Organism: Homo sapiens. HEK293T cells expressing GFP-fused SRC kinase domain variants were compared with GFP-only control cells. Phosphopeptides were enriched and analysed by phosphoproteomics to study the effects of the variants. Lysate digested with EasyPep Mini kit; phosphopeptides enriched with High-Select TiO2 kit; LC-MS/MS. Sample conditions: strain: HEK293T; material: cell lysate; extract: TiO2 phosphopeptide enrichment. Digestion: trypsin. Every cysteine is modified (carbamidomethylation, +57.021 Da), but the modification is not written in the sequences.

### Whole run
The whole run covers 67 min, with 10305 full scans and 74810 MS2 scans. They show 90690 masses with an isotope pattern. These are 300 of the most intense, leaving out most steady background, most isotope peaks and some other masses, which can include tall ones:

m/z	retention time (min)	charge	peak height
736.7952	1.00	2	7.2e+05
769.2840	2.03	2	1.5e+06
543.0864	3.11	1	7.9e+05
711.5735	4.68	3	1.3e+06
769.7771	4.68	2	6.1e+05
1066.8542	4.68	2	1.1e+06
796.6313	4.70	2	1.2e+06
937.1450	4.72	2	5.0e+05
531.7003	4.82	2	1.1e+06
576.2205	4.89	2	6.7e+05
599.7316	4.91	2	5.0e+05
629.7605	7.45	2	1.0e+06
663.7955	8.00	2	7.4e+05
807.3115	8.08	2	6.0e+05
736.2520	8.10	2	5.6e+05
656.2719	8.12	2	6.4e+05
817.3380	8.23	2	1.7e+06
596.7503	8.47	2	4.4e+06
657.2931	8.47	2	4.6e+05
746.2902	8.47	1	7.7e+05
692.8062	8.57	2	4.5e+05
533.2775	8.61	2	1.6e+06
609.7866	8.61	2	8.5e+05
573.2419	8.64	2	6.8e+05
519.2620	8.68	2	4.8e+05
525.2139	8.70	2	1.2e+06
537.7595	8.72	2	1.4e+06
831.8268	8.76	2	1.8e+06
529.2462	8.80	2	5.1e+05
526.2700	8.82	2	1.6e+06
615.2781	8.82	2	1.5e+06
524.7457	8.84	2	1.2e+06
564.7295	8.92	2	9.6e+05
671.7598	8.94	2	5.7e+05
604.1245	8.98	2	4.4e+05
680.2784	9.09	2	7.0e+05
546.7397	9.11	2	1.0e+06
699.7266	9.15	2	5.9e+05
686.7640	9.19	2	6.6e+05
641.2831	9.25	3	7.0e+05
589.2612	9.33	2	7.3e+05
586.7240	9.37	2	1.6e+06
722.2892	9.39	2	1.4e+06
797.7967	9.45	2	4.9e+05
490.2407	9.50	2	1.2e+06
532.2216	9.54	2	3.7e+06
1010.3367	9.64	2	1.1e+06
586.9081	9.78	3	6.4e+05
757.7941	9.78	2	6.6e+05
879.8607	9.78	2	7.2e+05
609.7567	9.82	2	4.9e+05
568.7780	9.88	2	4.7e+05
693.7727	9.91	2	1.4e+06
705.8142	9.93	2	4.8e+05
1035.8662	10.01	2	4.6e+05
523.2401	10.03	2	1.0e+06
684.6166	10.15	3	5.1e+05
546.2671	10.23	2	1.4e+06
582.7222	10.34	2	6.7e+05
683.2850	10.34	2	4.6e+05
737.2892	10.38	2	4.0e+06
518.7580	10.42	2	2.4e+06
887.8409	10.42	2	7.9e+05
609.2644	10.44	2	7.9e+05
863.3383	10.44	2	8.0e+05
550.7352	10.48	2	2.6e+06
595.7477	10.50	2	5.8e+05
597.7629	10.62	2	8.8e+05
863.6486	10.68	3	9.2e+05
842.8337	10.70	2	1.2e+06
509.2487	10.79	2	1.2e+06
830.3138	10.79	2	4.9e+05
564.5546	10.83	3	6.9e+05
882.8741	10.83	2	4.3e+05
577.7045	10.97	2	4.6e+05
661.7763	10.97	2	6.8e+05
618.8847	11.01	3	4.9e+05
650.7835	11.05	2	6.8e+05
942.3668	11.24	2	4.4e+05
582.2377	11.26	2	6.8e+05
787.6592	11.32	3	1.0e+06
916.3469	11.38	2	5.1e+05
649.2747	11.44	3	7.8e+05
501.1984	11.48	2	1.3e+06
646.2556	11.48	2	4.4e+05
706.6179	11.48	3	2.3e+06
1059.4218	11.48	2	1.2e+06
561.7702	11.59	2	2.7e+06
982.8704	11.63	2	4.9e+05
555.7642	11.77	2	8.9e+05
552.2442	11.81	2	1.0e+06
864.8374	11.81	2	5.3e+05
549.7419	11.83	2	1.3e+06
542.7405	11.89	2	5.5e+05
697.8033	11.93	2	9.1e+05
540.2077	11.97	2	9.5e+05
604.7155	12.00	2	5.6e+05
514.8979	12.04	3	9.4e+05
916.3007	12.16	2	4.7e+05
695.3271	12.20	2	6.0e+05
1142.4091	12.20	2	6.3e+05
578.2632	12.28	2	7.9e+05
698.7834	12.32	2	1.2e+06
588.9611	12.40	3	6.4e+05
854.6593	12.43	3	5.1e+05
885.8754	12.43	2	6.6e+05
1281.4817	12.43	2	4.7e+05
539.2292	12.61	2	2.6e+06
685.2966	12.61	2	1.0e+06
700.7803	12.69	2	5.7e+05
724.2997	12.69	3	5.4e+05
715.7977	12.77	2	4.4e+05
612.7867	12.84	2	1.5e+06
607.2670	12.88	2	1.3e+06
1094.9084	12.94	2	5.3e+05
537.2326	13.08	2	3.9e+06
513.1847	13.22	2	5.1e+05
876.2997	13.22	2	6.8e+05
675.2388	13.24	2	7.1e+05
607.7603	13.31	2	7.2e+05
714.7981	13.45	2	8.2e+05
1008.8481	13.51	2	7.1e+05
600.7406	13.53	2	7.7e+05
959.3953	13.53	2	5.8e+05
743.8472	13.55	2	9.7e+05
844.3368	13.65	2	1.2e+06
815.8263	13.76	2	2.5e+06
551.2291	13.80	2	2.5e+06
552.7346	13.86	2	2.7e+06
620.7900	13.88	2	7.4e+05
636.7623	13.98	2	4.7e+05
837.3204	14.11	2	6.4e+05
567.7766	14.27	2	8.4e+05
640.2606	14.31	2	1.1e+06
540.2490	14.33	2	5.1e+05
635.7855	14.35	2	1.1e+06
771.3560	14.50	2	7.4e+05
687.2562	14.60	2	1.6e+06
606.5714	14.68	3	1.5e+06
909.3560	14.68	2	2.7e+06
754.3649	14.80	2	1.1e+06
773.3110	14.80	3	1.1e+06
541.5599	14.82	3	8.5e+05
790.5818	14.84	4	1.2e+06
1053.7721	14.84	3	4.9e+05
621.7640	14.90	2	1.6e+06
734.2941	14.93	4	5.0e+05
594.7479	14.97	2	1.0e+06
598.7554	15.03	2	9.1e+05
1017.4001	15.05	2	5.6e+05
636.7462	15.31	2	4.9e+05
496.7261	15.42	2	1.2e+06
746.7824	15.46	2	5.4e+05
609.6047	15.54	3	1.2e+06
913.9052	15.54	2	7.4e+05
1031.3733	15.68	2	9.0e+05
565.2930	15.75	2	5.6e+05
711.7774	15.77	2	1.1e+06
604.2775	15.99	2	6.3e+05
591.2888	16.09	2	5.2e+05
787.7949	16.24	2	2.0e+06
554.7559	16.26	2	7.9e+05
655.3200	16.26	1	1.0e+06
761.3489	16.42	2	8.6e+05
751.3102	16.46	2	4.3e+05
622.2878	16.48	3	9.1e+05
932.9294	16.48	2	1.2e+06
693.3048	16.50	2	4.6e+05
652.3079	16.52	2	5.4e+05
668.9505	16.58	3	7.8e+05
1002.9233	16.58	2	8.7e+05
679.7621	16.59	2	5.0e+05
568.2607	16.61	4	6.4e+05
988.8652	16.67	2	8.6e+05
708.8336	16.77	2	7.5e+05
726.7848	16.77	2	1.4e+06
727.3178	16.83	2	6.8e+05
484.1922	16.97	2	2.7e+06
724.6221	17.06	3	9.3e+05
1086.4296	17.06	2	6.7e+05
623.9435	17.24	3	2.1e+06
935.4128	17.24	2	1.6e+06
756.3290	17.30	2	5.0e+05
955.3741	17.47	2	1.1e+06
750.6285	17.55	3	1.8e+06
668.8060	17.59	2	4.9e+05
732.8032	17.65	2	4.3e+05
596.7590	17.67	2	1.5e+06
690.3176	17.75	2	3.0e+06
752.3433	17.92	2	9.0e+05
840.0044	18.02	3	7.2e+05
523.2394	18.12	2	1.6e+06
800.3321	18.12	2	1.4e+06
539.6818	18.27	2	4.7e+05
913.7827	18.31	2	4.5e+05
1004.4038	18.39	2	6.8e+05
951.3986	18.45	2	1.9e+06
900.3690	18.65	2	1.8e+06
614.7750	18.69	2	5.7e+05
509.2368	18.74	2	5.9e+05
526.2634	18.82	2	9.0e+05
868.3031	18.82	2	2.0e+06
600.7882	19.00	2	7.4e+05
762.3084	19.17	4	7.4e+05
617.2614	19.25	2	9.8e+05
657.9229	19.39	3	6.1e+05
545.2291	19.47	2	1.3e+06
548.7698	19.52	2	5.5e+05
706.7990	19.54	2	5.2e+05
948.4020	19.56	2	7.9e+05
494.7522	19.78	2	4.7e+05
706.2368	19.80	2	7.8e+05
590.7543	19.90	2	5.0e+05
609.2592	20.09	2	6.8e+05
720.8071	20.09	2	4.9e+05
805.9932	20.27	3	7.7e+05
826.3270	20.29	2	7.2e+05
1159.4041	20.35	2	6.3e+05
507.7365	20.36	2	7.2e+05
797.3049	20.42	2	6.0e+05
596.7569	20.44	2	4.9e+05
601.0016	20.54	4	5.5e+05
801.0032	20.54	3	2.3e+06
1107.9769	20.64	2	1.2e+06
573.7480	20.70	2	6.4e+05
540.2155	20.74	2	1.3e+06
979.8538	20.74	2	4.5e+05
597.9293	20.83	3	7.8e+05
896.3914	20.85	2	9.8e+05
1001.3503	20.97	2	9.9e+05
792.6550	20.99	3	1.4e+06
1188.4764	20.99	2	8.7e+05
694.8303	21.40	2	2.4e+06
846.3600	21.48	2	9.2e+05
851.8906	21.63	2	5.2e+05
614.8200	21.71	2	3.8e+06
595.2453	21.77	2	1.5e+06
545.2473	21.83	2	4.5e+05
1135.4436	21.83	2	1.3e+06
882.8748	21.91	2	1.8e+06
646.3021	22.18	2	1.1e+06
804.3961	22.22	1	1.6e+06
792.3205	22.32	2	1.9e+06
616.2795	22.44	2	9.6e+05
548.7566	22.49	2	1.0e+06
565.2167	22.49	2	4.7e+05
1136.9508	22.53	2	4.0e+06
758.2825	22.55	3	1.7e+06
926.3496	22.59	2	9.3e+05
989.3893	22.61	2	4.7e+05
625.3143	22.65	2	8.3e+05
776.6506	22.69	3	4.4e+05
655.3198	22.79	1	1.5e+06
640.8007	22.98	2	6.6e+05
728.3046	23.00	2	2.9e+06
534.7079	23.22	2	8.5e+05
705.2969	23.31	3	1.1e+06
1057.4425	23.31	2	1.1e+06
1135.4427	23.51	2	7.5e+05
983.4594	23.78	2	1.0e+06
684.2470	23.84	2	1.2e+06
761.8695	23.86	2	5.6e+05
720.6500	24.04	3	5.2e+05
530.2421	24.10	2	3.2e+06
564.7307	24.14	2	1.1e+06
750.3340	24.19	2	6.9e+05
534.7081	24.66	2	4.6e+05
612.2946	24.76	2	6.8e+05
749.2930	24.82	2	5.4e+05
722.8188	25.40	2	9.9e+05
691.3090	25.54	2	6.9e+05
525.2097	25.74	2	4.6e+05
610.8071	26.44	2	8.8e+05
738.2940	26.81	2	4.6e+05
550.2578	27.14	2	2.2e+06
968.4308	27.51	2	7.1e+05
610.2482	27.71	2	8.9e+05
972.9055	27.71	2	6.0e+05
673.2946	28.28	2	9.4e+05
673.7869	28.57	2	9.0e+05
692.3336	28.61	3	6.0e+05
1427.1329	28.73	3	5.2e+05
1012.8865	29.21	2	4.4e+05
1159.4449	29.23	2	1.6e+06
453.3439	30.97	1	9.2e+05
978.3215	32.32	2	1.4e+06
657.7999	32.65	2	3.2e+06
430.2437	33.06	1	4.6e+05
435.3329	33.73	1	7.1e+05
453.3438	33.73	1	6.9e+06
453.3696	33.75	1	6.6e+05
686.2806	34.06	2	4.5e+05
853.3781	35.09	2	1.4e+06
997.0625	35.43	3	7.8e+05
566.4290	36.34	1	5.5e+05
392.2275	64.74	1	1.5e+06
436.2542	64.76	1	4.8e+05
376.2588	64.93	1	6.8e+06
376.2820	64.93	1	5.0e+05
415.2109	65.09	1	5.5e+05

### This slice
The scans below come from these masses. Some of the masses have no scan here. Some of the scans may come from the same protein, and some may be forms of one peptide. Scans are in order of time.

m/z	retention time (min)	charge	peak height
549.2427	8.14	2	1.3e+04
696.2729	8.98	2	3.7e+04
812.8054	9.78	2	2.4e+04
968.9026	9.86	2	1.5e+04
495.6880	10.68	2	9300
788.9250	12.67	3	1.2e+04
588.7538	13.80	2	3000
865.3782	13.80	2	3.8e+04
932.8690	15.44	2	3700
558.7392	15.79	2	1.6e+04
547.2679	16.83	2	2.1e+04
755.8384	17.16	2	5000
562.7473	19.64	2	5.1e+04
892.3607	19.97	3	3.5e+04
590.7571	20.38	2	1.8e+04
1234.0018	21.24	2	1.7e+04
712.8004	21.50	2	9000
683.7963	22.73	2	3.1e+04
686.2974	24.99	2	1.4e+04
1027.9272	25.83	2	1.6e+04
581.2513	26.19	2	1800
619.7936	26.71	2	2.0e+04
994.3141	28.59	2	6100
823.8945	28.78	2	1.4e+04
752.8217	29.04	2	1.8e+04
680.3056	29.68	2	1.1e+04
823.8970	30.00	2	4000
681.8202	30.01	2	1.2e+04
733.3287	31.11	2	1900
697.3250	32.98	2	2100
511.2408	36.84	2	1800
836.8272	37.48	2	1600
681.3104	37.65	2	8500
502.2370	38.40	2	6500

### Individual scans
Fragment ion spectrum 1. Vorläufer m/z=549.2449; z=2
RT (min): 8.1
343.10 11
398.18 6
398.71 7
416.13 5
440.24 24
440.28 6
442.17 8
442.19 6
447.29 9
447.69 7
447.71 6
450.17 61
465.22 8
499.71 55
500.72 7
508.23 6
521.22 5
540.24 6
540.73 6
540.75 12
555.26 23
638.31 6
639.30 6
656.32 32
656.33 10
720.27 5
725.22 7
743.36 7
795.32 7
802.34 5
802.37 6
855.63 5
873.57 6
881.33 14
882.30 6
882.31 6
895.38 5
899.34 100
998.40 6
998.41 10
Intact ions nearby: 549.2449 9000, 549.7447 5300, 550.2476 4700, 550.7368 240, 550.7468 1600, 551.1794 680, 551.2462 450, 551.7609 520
Likeliest peptide: VVY(ph)TDHQR (prob. 99%)
Peak assignments: y(6) 899.34, y(6)^2+ 450.17, y(7)^2+ 499.71, y(5) 656.32, y(3) 440.24, y(4) 555.26, y(6)-H2O 881.33, int. VY(ph) 343.10, y(7) 998.41, b(3) 442.17, y(5)-H2O 638.31, prec-NH3^2+ 540.73, prec-H2O^2+ 540.24, y(6)-NH3 882.31

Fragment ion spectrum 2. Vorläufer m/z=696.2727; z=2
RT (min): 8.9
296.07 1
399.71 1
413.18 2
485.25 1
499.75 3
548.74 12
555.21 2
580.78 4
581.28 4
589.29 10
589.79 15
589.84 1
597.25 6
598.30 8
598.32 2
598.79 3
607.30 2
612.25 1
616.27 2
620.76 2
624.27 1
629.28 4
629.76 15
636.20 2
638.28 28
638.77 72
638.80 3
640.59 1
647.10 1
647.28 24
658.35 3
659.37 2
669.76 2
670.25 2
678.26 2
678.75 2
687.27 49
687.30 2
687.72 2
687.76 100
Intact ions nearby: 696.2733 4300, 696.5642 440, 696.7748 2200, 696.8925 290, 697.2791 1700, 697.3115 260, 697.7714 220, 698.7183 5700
Likeliest peptide: QS(ph)PSSS(ph)PTRER (prob. 75%) / QS(ph)PSSSPT(ph)RER (prob. 10%)
Localization is not certain.
Peak assignments, assuming the first: prec-NH3^2+ 687.76, prec-H2O^2+ 687.27, prec-H3PO4^2+ 647.28, y(9)^2+ 548.74, y(5) 658.35, y(9)-H3PO4^2+ 499.75, b(6)-H3PO4 636.20, y(6)^2+ 413.18, b(2) 296.07

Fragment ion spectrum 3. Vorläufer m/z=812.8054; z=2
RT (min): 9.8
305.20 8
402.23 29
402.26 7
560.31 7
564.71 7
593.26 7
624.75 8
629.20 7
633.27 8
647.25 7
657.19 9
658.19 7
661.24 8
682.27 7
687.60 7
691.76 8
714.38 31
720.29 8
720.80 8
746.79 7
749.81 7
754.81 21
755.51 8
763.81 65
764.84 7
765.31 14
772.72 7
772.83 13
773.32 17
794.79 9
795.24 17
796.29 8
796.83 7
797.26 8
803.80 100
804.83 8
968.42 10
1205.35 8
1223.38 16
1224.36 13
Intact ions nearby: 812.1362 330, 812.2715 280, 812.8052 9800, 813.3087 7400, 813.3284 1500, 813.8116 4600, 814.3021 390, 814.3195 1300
Likeliest peptide: DEDHCSS(ph)PGGTPASK (prob. 60%) / DEDHCS(ph)SPGGTPASK (prob. 30%)
Localization is not certain.
Peak assignments, assuming the first: prec-H2O^2+ 803.80, prec-H3PO4^2+ 763.81, y(8) 714.38, y(4) 402.23, b(11) 1223.38, y(10) 968.42, b(5) 657.19, y(12)-NH3^2+ 624.75, b(11)-H2O 1205.35, y(14)-NH3^2+ 746.79, y(13)-NH3^2+ 682.27, a(5) 629.20, b(13)-H3PO4^2+ 647.25, y(6) 560.31

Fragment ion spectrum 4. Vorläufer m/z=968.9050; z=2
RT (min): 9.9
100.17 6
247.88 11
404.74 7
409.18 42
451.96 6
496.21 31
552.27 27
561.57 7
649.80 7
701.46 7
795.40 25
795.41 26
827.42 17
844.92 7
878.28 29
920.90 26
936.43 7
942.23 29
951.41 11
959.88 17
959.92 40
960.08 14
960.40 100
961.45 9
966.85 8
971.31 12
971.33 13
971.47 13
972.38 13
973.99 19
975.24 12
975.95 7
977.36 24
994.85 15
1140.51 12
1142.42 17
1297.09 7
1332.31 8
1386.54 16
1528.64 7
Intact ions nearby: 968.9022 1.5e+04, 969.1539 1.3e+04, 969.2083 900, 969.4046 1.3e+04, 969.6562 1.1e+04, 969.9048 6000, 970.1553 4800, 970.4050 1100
Likeliest peptide: unidentified

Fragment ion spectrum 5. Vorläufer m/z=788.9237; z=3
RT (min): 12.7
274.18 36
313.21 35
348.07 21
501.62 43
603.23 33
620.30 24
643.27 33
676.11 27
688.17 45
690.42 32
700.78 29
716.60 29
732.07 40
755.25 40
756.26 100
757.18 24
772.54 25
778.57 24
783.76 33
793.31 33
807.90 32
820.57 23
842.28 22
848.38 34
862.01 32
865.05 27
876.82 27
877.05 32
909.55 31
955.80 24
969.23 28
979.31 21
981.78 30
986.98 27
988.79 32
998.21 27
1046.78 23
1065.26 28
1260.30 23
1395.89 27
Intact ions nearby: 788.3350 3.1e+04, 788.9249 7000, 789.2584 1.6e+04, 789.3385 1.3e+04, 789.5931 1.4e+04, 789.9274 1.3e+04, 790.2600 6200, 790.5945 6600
Likeliest peptide: no reliable match

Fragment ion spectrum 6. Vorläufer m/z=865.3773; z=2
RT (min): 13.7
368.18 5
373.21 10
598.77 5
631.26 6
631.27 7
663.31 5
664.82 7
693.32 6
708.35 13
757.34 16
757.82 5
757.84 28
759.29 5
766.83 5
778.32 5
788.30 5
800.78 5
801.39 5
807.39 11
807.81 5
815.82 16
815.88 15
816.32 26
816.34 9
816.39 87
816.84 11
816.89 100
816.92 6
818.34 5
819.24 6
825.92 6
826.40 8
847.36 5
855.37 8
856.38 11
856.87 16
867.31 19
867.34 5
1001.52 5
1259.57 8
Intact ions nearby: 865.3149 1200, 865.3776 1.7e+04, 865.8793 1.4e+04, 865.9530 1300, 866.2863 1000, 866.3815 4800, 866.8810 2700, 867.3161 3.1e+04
Likeliest peptide: TDEERPPVEHS(ph)PEK (prob. 90%)
Peak assignments: prec-H3PO4^2+ M+1 816.89, prec-H3PO4^2+ 816.39, y(12)^2+ M+1 757.84, prec-NH3^2+ 856.87, y(12)^2+ 757.34, y(12)-H3PO4^2+ 708.35, prec-H2O^2+ 856.38, y(7)-H3PO4 807.39, y(3) 373.21, b(11)-H3PO4 1259.57, b(5) 631.27, y(6)-H2O 788.30, y(9)-H3PO4 1001.52

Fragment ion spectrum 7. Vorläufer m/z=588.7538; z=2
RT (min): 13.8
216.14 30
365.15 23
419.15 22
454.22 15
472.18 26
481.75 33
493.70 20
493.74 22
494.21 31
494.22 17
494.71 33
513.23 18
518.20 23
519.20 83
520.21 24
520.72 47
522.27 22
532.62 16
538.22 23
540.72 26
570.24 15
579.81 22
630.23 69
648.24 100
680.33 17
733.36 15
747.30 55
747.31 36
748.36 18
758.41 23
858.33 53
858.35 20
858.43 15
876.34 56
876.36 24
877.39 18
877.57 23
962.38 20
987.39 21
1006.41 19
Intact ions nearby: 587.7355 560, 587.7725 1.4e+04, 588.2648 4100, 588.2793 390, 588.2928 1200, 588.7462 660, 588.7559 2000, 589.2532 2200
Likeliest peptide: TAQEVETY(ph)R (prob. 99%)
Peak assignments: y(4) 648.24, y(3) 519.20, y(4)-H2O 630.23, y(6) 876.34, y(6)-H2O 858.33, y(5) 747.31, y(5)-H2O^2+ 365.15, y(8)^2+ 538.22, y(7)-H2O^2+ 493.70

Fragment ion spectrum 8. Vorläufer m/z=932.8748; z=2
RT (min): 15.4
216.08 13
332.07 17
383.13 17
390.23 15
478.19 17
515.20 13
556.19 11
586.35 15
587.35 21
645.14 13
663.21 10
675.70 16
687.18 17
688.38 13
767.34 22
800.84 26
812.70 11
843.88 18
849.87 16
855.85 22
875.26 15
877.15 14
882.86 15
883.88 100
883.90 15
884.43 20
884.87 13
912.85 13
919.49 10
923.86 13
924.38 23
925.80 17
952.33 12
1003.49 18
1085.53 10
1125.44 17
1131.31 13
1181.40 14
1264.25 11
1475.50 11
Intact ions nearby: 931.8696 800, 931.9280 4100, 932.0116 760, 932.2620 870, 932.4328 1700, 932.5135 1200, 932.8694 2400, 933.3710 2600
Likeliest peptide: S(ph)PGRGDCSTNS(ph)PVGVSK (prob. 45%) / S(ph)PGRGDCS(ph)TNSPVGVSK (prob. 5%)
Localization is not certain.
Peak assignments, assuming the first: prec-H3PO4^2+ 883.88, y(15)^2+ 800.84, y(6) 586.35, y(4) 390.23, b(11)-H3PO4 1181.40, prec-H2O^2+ 923.86, b(13) 1475.50

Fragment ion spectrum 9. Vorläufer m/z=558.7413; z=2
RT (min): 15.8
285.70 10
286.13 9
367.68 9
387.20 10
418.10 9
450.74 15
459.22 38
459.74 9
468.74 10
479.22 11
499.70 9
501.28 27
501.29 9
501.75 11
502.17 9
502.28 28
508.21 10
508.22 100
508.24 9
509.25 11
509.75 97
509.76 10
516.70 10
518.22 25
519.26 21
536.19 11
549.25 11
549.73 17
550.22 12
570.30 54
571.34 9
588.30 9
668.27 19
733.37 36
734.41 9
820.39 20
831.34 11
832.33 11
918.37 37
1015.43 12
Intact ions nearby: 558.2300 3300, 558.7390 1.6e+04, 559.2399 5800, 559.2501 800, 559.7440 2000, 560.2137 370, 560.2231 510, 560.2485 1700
Likeliest peptide: TPSYS(ph)PTQR (prob. 99%)
Peak assignments: y(8)^2+ 508.22, prec-H3PO4^2+ 509.75, y(5)-H3PO4 570.30, y(8)-H3PO4^2+ 459.22, y(7) 918.37, y(6)-H3PO4 733.37, y(4) 501.28, b(5)-H3PO4 518.22, y(7)-H3PO4 820.39, y(5) 668.27, prec-H2O^2+ 549.73, y(8) 1015.43, prec-NH3^2+ 550.22, y(6) M+1 832.33, y(6) 831.34, y(3)-NH3 387.20, y(8)-NH3^2+ 499.70, b(3) 286.13, int. SYS(ph) 418.10

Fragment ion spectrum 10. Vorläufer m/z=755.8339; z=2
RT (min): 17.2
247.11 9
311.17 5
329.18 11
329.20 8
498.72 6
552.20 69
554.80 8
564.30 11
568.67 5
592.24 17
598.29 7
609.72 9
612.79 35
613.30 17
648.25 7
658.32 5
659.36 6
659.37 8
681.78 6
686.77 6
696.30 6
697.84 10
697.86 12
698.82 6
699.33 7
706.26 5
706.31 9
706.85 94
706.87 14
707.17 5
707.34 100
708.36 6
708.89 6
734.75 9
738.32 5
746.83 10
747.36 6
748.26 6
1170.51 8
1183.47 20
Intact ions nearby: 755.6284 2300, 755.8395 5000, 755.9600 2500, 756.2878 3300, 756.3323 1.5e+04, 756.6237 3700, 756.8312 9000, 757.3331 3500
Likeliest peptide: GNDPLTSS(ph)PGRSSR (prob. 30%) / GNDPLTS(ph)SPGRSSR (prob. 20%)
Localization is not certain.
Peak assignments, assuming the first: prec-H3PO4^2+ 706.85, y(11)^2+ 612.79, prec-H2O^2+ 746.83, b(6) 598.29, y(9)-H2O^2+ 498.72, y(6) 659.36

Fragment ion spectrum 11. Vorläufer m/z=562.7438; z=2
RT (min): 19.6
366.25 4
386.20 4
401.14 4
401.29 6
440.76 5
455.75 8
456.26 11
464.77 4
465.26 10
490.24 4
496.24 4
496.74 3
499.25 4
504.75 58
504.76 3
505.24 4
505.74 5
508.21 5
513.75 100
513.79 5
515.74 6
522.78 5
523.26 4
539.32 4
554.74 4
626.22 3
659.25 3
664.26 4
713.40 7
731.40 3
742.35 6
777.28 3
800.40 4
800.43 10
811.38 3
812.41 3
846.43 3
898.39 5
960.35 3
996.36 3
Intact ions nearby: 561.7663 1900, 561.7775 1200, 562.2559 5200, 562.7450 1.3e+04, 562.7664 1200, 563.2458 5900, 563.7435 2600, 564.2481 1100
Likeliest peptide: KS(ph)SSSS(ph)LLR (prob. 45%) / KS(ph)SSS(ph)SLLR (prob. 20%) / KS(ph)SS(ph)SSLLR (prob. 15%) / KSS(ph)SSS(ph)LLR (prob. 10%)
Localization is not certain.
Peak assignments, assuming the first: prec-H3PO4^2+ 513.75, y(3) 401.29, y(6) 742.35, y(8)-H3PO4 898.39, y(7)-H3PO4 731.40, y(8) 996.36, b(6)-H3PO4 626.22, y(7)-H2O 811.38

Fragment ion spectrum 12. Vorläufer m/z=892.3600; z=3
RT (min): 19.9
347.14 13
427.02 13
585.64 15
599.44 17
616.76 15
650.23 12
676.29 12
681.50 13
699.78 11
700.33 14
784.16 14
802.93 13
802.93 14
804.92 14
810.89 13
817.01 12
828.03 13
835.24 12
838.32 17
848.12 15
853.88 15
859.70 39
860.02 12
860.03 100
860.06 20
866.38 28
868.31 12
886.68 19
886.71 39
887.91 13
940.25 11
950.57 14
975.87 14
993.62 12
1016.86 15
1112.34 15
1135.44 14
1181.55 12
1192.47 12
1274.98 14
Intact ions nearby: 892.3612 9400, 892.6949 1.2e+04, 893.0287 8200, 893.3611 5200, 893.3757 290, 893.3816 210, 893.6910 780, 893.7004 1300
Likeliest peptide: KYQEDS(ph)DPERSDY(ph)EEQQLQK (prob. 25%) / KYQEDSDPERS(ph)DY(ph)EEQQLQK (prob. 15%) / KY(ph)QEDSDPERSDY(ph)EEQQLQK (prob. 5%) / KYQEDS(ph)DPERS(ph)DYEEQQLQK (prob. 5%)
Localization is not certain.
Peak assignments, assuming the first: prec-H3PO4^3+ M+1 860.03, prec-H3PO4^3+ 859.70, prec-NH3^3+ 886.68, b(13)-H3PO4^2+ 838.32, y(18)^2+ 1192.47, b(11)-NH3^2+ 699.78

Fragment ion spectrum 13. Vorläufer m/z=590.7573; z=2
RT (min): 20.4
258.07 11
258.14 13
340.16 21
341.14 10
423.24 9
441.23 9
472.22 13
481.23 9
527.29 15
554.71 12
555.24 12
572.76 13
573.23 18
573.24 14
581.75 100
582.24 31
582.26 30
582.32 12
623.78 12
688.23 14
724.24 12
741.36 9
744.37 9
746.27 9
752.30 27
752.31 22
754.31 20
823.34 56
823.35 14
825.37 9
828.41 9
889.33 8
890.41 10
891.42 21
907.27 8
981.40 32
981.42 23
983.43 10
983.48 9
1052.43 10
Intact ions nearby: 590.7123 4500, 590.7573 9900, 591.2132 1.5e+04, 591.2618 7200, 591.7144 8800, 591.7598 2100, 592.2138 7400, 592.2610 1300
Likeliest peptide: QASAASY(ph)FQK (prob. 90%)
Peak assignments: prec-H2O^2+ 581.75, y(6) 823.34, y(8) 981.40, prec-NH3^2+ 582.24, y(5) 752.30, b(4)-H2O 340.16, y(2)-NH3 258.14, y(9) 1052.43, b(4)-NH3 341.14, b(8)-NH3 889.33

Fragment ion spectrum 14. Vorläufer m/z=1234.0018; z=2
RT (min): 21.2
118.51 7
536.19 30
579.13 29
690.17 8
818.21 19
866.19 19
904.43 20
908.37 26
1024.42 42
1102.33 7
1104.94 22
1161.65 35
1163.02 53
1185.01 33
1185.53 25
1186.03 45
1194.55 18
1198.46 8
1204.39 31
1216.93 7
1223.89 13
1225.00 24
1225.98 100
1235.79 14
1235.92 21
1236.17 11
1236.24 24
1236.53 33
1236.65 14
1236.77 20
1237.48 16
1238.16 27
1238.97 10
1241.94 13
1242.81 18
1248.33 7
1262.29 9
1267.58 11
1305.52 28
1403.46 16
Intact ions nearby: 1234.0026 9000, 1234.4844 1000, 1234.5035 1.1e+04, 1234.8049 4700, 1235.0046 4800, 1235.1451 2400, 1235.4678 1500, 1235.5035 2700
Likeliest peptide: YQEDS(ph)DPERSDYEEQQLQK (prob. 50%) / YQEDSDPERSDY(ph)EEQQLQK (prob. 10%)
Localization is not certain.
Peak assignments, assuming the first: prec-H3PO4^2+ 1185.01, b(4) 536.19, prec-H2O^2+ 1225.00, b(6) 818.21, y(10) 1267.58

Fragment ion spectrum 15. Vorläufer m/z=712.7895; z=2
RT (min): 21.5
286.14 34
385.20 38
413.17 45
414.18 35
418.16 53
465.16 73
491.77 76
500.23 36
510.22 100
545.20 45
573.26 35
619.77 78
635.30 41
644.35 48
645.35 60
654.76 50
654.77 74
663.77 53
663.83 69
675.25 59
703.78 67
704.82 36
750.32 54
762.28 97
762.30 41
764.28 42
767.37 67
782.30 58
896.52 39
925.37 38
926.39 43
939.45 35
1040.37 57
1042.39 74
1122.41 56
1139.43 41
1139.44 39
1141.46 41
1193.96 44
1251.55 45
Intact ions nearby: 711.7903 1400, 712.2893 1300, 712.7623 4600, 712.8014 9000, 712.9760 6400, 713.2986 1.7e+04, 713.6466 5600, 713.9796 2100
Likeliest peptide: GEVVDYSEQY(ph)R (prob. 99%)
Peak assignments: y(5) 762.28, prec-H2O^2+ 703.78, y(4) 675.25, y(7) 1040.37, y(8)-NH3 1122.41, b(7) 750.32, y(8) 1139.44, b(4) 385.20, b(5) 500.23, b(3) 286.14

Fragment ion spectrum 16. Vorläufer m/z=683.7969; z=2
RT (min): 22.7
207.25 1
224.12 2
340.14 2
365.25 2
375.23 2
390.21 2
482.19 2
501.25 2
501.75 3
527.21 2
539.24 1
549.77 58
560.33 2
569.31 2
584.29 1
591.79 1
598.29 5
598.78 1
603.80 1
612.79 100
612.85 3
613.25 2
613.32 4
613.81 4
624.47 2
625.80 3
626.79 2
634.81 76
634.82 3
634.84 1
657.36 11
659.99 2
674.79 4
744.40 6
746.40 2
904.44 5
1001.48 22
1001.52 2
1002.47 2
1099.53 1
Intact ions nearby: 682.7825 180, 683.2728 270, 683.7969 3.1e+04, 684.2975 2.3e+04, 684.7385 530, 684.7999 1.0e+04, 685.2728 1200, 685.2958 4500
Likeliest peptide: TS(ph)PPCSPANLSR (prob. 95%)
Peak assignments: prec-H3PO4^2+ 634.81, y(10)^2+ 549.77, y(9) 1001.48, y(6) 657.36, y(7) 744.40, y(8) 904.44, prec-H2O^2+ 674.79, y(9)^2+ 501.25, y(3) 375.23, y(11)-H3PO4^2+ 584.29

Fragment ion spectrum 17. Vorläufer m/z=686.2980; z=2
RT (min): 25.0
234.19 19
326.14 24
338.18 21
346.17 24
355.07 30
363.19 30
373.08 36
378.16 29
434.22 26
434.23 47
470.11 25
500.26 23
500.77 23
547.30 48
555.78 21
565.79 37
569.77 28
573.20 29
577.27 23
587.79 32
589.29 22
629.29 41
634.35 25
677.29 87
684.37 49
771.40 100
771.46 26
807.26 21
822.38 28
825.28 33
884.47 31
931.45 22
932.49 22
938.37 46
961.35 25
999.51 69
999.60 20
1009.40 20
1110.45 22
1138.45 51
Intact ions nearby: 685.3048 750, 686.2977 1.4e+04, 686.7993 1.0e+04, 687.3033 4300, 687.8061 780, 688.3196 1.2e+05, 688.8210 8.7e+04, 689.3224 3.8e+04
Likeliest peptide: Y(ph)EDLSHLAESK (prob. 99%)
Peak assignments: y(7) 771.40, prec-H2O^2+ 677.29, y(9) 999.51, b(9) 1138.45, y(6) 684.37, y(5) 547.30, y(8)-NH3^2+ 434.23, b(7) 938.37, b(2) 373.08, b(6) 825.28, y(8) 884.47, b(2)-H2O 355.07, y(3) 363.19, y(4) 434.22, y(9)^2+ 500.26, a(9) 1110.45, b(6)-H2O 807.26, y(10)-H2O^2+ 555.78, b(8) 1009.40

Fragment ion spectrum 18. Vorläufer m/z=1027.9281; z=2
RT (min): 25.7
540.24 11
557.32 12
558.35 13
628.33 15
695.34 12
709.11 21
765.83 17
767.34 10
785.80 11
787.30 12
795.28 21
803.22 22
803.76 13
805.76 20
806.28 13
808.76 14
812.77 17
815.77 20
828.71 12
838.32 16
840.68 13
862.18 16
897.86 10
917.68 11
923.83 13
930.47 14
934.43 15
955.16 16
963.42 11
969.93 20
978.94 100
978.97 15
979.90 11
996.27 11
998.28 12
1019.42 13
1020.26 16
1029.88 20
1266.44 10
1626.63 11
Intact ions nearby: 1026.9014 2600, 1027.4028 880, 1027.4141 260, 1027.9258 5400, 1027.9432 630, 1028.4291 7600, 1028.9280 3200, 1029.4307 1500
Likeliest peptide: not identified

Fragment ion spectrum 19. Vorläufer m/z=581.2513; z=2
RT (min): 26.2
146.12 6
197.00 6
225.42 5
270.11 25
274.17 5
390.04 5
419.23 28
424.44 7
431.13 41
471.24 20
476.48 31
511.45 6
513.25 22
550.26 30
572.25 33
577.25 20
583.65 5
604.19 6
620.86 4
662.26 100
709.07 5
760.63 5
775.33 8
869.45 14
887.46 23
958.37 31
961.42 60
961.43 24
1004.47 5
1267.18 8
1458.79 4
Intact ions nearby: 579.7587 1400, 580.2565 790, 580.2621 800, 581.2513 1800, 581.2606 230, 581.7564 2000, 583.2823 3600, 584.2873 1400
Likeliest peptide: AEWLY(ph)SQGK (prob. 99%)
Peak assignments: y(5) 662.26, y(7) 961.42, prec-H2O^2+ 572.25, b(7) 958.37, y(4) 419.23, y(6) 775.33

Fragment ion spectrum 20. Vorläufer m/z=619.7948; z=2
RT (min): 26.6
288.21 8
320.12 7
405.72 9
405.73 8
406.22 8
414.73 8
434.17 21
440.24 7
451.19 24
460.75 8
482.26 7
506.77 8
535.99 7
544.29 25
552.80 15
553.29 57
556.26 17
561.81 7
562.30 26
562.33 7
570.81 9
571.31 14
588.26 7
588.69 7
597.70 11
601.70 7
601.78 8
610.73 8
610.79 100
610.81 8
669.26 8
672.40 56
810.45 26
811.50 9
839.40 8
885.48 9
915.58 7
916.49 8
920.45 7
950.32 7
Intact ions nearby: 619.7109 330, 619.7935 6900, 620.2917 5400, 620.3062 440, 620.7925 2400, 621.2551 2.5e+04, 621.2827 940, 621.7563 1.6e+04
Likeliest peptide: QPSSS(ph)PSSIIR (prob. 95%)
Peak assignments: prec-H2O^2+ 610.79, y(6) 672.40, prec-H3PO4^2+ 570.81, y(7) 839.40, y(8)-H3PO4^2+ 414.73, y(10)-H3PO4^2+ 506.77, y(2) 288.21

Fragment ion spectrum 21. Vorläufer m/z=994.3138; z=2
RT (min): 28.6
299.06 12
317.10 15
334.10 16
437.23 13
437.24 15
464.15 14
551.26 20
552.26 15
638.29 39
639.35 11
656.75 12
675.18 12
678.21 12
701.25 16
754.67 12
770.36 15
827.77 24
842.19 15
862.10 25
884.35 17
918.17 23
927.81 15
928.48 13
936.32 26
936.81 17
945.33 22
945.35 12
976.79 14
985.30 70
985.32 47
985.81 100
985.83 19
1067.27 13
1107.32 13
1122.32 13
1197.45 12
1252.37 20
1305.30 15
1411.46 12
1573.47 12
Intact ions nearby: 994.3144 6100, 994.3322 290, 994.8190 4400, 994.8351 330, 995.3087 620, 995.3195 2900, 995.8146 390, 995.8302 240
Likeliest peptide: no peptide assigned

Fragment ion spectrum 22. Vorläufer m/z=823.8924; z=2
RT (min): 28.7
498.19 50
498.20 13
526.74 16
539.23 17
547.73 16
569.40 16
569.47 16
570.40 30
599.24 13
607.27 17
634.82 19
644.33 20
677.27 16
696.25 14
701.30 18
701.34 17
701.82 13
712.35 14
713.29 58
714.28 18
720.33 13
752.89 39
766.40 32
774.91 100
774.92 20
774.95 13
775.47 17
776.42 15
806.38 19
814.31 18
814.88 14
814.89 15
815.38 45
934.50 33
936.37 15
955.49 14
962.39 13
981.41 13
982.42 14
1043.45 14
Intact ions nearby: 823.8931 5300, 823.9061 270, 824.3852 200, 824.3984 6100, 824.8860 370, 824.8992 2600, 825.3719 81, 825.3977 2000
Likeliest peptide: TGSDHTNPTS(ph)PLLVK (prob. 85%) / TGSDHTNPT(ph)SPLLVK (prob. 15%)
Localization is not certain.
Peak assignments, assuming the first: prec-H3PO4^2+ 774.91, b(7) 713.29, b(5) 498.19, prec-NH3^2+ 815.38, y(8) 934.50, y(11)-H2O^2+ 634.82, b(13)^2+ 701.30, b(11)-H3PO4^2+ 539.23, y(12)^2+ 701.34, y(5) 569.40, b(7)-NH3 696.25, prec-H2O^2+ 814.88, b(6) 599.24

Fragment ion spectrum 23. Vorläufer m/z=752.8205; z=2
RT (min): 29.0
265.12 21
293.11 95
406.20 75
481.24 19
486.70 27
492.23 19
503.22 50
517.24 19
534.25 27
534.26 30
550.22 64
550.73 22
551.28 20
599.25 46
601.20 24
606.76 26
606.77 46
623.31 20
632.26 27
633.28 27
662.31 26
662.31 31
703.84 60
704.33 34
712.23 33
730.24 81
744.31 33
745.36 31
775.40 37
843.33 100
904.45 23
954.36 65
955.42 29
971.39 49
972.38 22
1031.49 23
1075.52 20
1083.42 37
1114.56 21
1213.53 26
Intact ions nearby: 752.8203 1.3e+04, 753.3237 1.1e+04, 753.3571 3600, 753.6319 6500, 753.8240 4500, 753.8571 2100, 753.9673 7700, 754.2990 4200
Likeliest peptide: YELQQLEGS(ph)SDR (prob. 50%) / YELQQLEGSS(ph)DR (prob. 45%)
Localization is not certain.
Peak assignments, assuming the first: y(7) 843.33, b(2) 293.11, y(6) 730.24, b(3) 406.20, y(8)-NH3 954.36, y(9)^2+ 550.22, prec-H3PO4^2+ 703.84, y(5)-H3PO4 503.22, y(8) 971.39, y(10)^2+ 606.77, b(6) 775.40, y(6)-H2O 712.23, prec-NH3^2+ 744.31, b(5) 662.31, b(4) 534.26, y(6)-H3PO4 632.26, y(5) 601.20, b(7) 904.45, a(2) 265.12

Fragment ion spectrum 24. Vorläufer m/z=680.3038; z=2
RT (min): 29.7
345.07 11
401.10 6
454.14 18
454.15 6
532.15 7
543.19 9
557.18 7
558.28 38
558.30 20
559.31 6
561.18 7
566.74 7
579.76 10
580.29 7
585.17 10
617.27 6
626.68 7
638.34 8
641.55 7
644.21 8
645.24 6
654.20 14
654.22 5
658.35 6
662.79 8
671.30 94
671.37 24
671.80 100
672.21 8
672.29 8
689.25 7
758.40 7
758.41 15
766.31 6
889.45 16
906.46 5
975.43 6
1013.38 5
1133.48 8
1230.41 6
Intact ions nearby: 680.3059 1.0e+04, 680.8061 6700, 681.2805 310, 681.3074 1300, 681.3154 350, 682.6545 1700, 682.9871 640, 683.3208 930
Likeliest peptide: QVY(ph)MSLPQGEK (prob. 99%)
Peak assignments: prec-NH3^2+ 671.80, prec-H2O^2+ 671.30, y(5) 558.28, y(6) 671.37, b(3)-NH3 454.14, y(8) 889.45, b(4)-NH3 585.17, b(5)-NH3 672.21, y(7) 758.40, int. VY(ph)MS 561.18, y(9)^2+ 566.74, b(5) 689.25

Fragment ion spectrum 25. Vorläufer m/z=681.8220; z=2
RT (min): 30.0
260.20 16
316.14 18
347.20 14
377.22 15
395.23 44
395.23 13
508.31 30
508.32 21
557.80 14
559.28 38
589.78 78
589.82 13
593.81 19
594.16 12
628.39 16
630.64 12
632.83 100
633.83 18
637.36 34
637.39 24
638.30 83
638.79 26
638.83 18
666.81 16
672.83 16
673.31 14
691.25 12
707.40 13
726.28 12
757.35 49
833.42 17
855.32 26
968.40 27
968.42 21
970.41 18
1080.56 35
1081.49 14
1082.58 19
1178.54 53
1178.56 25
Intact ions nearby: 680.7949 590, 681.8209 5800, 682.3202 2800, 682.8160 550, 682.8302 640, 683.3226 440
Likeliest peptide: SPPLLES(ph)PDATR (prob. 99%)
Peak assignments: prec-H3PO4^2+ 632.83, y(11)^2+ 638.30, y(10)^2+ 589.78, y(10) 1178.54, y(7)-H3PO4 757.35, b(4) 395.23, y(5) 559.28, y(10)-H3PO4 1080.56, b(6) 637.36, b(5) 508.31, y(8) 968.40, y(7) 855.32, b(4)-H2O 377.22, prec-NH3^2+ 673.31, y(9) 1081.49, y(3) 347.20, y(6) 726.28

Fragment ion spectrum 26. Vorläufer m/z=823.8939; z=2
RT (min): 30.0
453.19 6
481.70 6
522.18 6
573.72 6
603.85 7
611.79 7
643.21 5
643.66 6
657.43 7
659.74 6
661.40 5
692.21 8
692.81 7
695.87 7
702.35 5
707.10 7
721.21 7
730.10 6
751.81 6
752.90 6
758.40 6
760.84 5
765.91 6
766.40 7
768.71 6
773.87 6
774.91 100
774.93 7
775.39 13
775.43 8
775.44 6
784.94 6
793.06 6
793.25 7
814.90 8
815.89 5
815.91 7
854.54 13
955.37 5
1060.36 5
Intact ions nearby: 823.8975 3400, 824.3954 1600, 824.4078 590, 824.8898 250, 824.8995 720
Likeliest peptide: TGS(ph)DHTNPTSPLLVK (prob. 50%)
Peak assignments: prec-H3PO4^2+ 774.91, y(8) 854.54, prec-H2O^2+ 814.90, y(13)-H3PO4^2+ 695.87, b(7) 793.25, y(11)^2+ 603.85, b(10)-H2O 1060.36

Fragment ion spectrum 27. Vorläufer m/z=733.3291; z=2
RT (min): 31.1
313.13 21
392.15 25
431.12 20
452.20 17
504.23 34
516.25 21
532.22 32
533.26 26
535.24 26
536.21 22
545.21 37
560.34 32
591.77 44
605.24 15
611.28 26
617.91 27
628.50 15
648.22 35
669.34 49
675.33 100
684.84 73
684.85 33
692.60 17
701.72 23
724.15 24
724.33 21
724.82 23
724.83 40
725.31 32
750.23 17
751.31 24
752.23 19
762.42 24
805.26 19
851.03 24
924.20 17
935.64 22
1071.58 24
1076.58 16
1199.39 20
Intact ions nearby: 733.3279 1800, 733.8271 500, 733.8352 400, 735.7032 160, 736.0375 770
Likeliest peptide: HS(ph)SWGDVGVGGSLK (prob. 50%) / HSS(ph)WGDVGVGGSLK (prob. 40%)
Localization is not certain.
Peak assignments, assuming the first: y(6) 560.34, b(13)-H3PO4^2+ 611.28, b(7)-H3PO4 751.31, prec-NH3^2+ 724.82, prec-H2O^2+ 724.33, b(6) 750.23

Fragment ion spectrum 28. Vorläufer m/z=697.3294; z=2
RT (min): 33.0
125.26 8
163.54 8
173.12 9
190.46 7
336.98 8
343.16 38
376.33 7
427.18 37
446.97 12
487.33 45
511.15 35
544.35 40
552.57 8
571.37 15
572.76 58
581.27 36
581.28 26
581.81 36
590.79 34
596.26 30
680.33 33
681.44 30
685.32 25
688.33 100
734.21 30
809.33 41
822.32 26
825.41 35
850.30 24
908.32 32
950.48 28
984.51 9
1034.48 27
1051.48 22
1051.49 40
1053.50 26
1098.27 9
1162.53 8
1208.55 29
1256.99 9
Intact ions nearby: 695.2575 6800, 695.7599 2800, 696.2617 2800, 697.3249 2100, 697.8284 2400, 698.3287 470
Likeliest peptide: DVQTY(ph)YGQVLK (prob. 45%) / DVQTYY(ph)GQVLK (prob. 35%)
Localization is not certain.
Peak assignments, assuming the first: prec-H2O^2+ 688.33, y(4) 487.33, y(8) 1051.49, y(5) 544.35, b(3) 343.16, b(4)-NH3 427.18, y(9)-H2O^2+ 581.27, b(6) 850.30, y(9)-NH3 1162.53

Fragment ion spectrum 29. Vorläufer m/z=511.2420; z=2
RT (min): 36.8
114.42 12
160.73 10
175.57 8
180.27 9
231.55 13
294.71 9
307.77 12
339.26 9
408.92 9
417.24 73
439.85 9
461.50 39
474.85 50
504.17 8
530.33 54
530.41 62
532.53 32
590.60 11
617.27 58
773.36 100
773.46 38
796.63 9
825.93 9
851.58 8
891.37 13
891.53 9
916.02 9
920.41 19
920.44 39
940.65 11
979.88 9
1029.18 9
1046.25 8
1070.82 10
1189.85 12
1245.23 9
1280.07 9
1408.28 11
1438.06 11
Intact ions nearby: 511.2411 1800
Likeliest peptide: TFY(ph)IIER (prob. 99%)
Peak assignments: y(5) 773.36, y(3) 417.24, int. FY(ph)II 617.27, y(4) 530.33, y(6) 920.44

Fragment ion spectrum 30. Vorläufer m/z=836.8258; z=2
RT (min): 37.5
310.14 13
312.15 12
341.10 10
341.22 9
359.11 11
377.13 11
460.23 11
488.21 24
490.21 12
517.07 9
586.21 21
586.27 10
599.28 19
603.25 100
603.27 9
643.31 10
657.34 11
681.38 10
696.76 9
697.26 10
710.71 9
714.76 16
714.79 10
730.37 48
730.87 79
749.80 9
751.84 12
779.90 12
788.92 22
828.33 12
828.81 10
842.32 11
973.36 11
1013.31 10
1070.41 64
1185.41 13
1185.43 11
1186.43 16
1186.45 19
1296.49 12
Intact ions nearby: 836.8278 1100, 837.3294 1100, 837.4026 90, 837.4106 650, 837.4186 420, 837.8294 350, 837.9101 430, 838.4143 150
Likeliest peptide: LMNEDPMY(ph)SMYAK (prob. 90%) / LMNEDPMYSMY(ph)AK (prob. 5%)
Localization is not certain.
Peak assignments, assuming the first: b(5) 603.25, y(8) 1070.41, b(4) 488.21, b(5)-NH3 586.21, y(5) 599.28, y(11)^2+ 714.76, prec-NH3^2+ 828.33, y(10)-H2O 1296.49, y(6) 842.32, y(9) 1185.43, y(7) 973.36

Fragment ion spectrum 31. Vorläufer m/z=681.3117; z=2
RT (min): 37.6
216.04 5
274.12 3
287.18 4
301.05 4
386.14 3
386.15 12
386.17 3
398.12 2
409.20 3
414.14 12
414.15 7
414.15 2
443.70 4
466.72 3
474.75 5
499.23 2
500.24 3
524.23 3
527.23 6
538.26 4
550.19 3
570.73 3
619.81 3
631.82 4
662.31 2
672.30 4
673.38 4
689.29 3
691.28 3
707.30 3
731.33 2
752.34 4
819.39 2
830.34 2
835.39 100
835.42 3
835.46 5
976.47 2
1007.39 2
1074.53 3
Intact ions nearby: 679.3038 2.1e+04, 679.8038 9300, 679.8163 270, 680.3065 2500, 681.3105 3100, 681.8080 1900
Likeliest peptide: Y(ph)GLIPGASNDFK (prob. 90%)
Peak assignments: y(8) 835.39, a(3) 386.15, b(3) 414.14, b(4) 527.23, y(9)^2+ 474.75, b(2) 301.05, b(7) 752.34, prec-H2O^2+ 672.30, y(3) 409.20, a(4) 499.23

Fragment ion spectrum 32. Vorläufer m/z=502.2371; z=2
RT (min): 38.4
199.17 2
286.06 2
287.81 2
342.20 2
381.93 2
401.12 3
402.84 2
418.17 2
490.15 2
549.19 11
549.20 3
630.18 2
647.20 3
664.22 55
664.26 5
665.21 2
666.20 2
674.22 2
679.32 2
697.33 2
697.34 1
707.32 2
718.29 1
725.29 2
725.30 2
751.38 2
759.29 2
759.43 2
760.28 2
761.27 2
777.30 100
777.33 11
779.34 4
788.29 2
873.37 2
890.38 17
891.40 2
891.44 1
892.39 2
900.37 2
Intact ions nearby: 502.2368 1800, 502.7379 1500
Likeliest peptide: LLLDMY(ph)R (prob. 95%)
Peak assignments: y(5) 777.30, y(4) 664.22, y(6) 890.38, y(3) 549.19, y(2)-NH3 401.12, y(4)-NH3 647.20, int. LLD 342.20, y(5)-NH3 760.28, y(6)-NH3 873.37, y(5)-H2O 759.29

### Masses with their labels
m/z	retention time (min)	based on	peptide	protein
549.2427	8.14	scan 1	VVY(ph)TDHQR	CDX2 (or a close relative)
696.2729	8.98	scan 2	QS(ph)PSSS(ph)PTRER (site uncertain)	PCYT1A
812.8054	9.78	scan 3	DEDHCSS(ph)PGGTPASK (site uncertain)	HERC2 (or a close relative)
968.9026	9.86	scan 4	unknown	-
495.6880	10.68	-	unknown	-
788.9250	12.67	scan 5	unknown	-
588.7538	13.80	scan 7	TAQEVETY(ph)R	DDX5
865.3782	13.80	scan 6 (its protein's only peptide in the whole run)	TDEERPPVEHS(ph)PEK	TCEAL1 (rests on one peptide)
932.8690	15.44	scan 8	S(ph)PGRGDCSTNS(ph)PVGVSK (only a guess)	NSD1, if the peptide is right
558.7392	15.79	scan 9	TPSYS(ph)PTQR	KMT2A
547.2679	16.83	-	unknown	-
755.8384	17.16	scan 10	GNDPLTSS(ph)PGRSSR (only a guess)	MCM2, if the peptide is right
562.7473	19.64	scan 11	KS(ph)SSSS(ph)LLR (site uncertain)	TMEM237
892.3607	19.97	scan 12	KYQEDS(ph)DPERSDY(ph)EEQQLQK (only a guess)	ALKBH5, if the peptide is right
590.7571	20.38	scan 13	QASAASY(ph)FQK	WDHD1
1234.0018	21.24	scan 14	YQEDS(ph)DPERSDYEEQQLQK (only a guess)	ALKBH5, if the peptide is right
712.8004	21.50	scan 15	GEVVDYSEQY(ph)R	KAT6A
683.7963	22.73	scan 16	TS(ph)PPCSPANLSR	PCYT1A
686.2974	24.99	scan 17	Y(ph)EDLSHLAESK	UTRN
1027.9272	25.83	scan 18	unknown	-
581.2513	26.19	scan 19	AEWLY(ph)SQGK	CEP97
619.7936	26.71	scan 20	QPSSS(ph)PSSIIR	FAM117B
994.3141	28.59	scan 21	unknown	-
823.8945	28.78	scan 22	TGSDHTNPTS(ph)PLLVK (site uncertain)	REPS1
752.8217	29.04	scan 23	YELQQLEGS(ph)SDR (site uncertain)	RAD50
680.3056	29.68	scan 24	QVY(ph)MSLPQGEK	GLUL
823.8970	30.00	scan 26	TGS(ph)DHTNPTSPLLVK (uncertain)	REPS1, if the peptide is right
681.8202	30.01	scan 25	SPPLLES(ph)PDATR	SNX17
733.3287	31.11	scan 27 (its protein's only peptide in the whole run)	HS(ph)SWGDVGVGGSLK (site uncertain)	STBD1 (rests on one peptide)
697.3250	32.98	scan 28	DVQTY(ph)YGQVLK (only a guess)	AS3MT, if the peptide is right
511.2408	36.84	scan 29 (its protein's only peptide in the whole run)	TFY(ph)IIER	TRAPPC5 (rests on one peptide)
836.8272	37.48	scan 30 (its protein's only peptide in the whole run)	LMNEDPMY(ph)SMYAK (site uncertain)	STAM (rests on one peptide)
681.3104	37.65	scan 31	Y(ph)GLIPGASNDFK	ZBTB10
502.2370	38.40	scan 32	LLLDMY(ph)R	RNF20 (or a close relative)

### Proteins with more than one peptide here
- Scans 2 and 16: 2 peptides of Choline-phosphate cytidylyltransferase A (PCYT1A, P49585). These scans cover residues 318-328 and 342-353 of its 367 residues.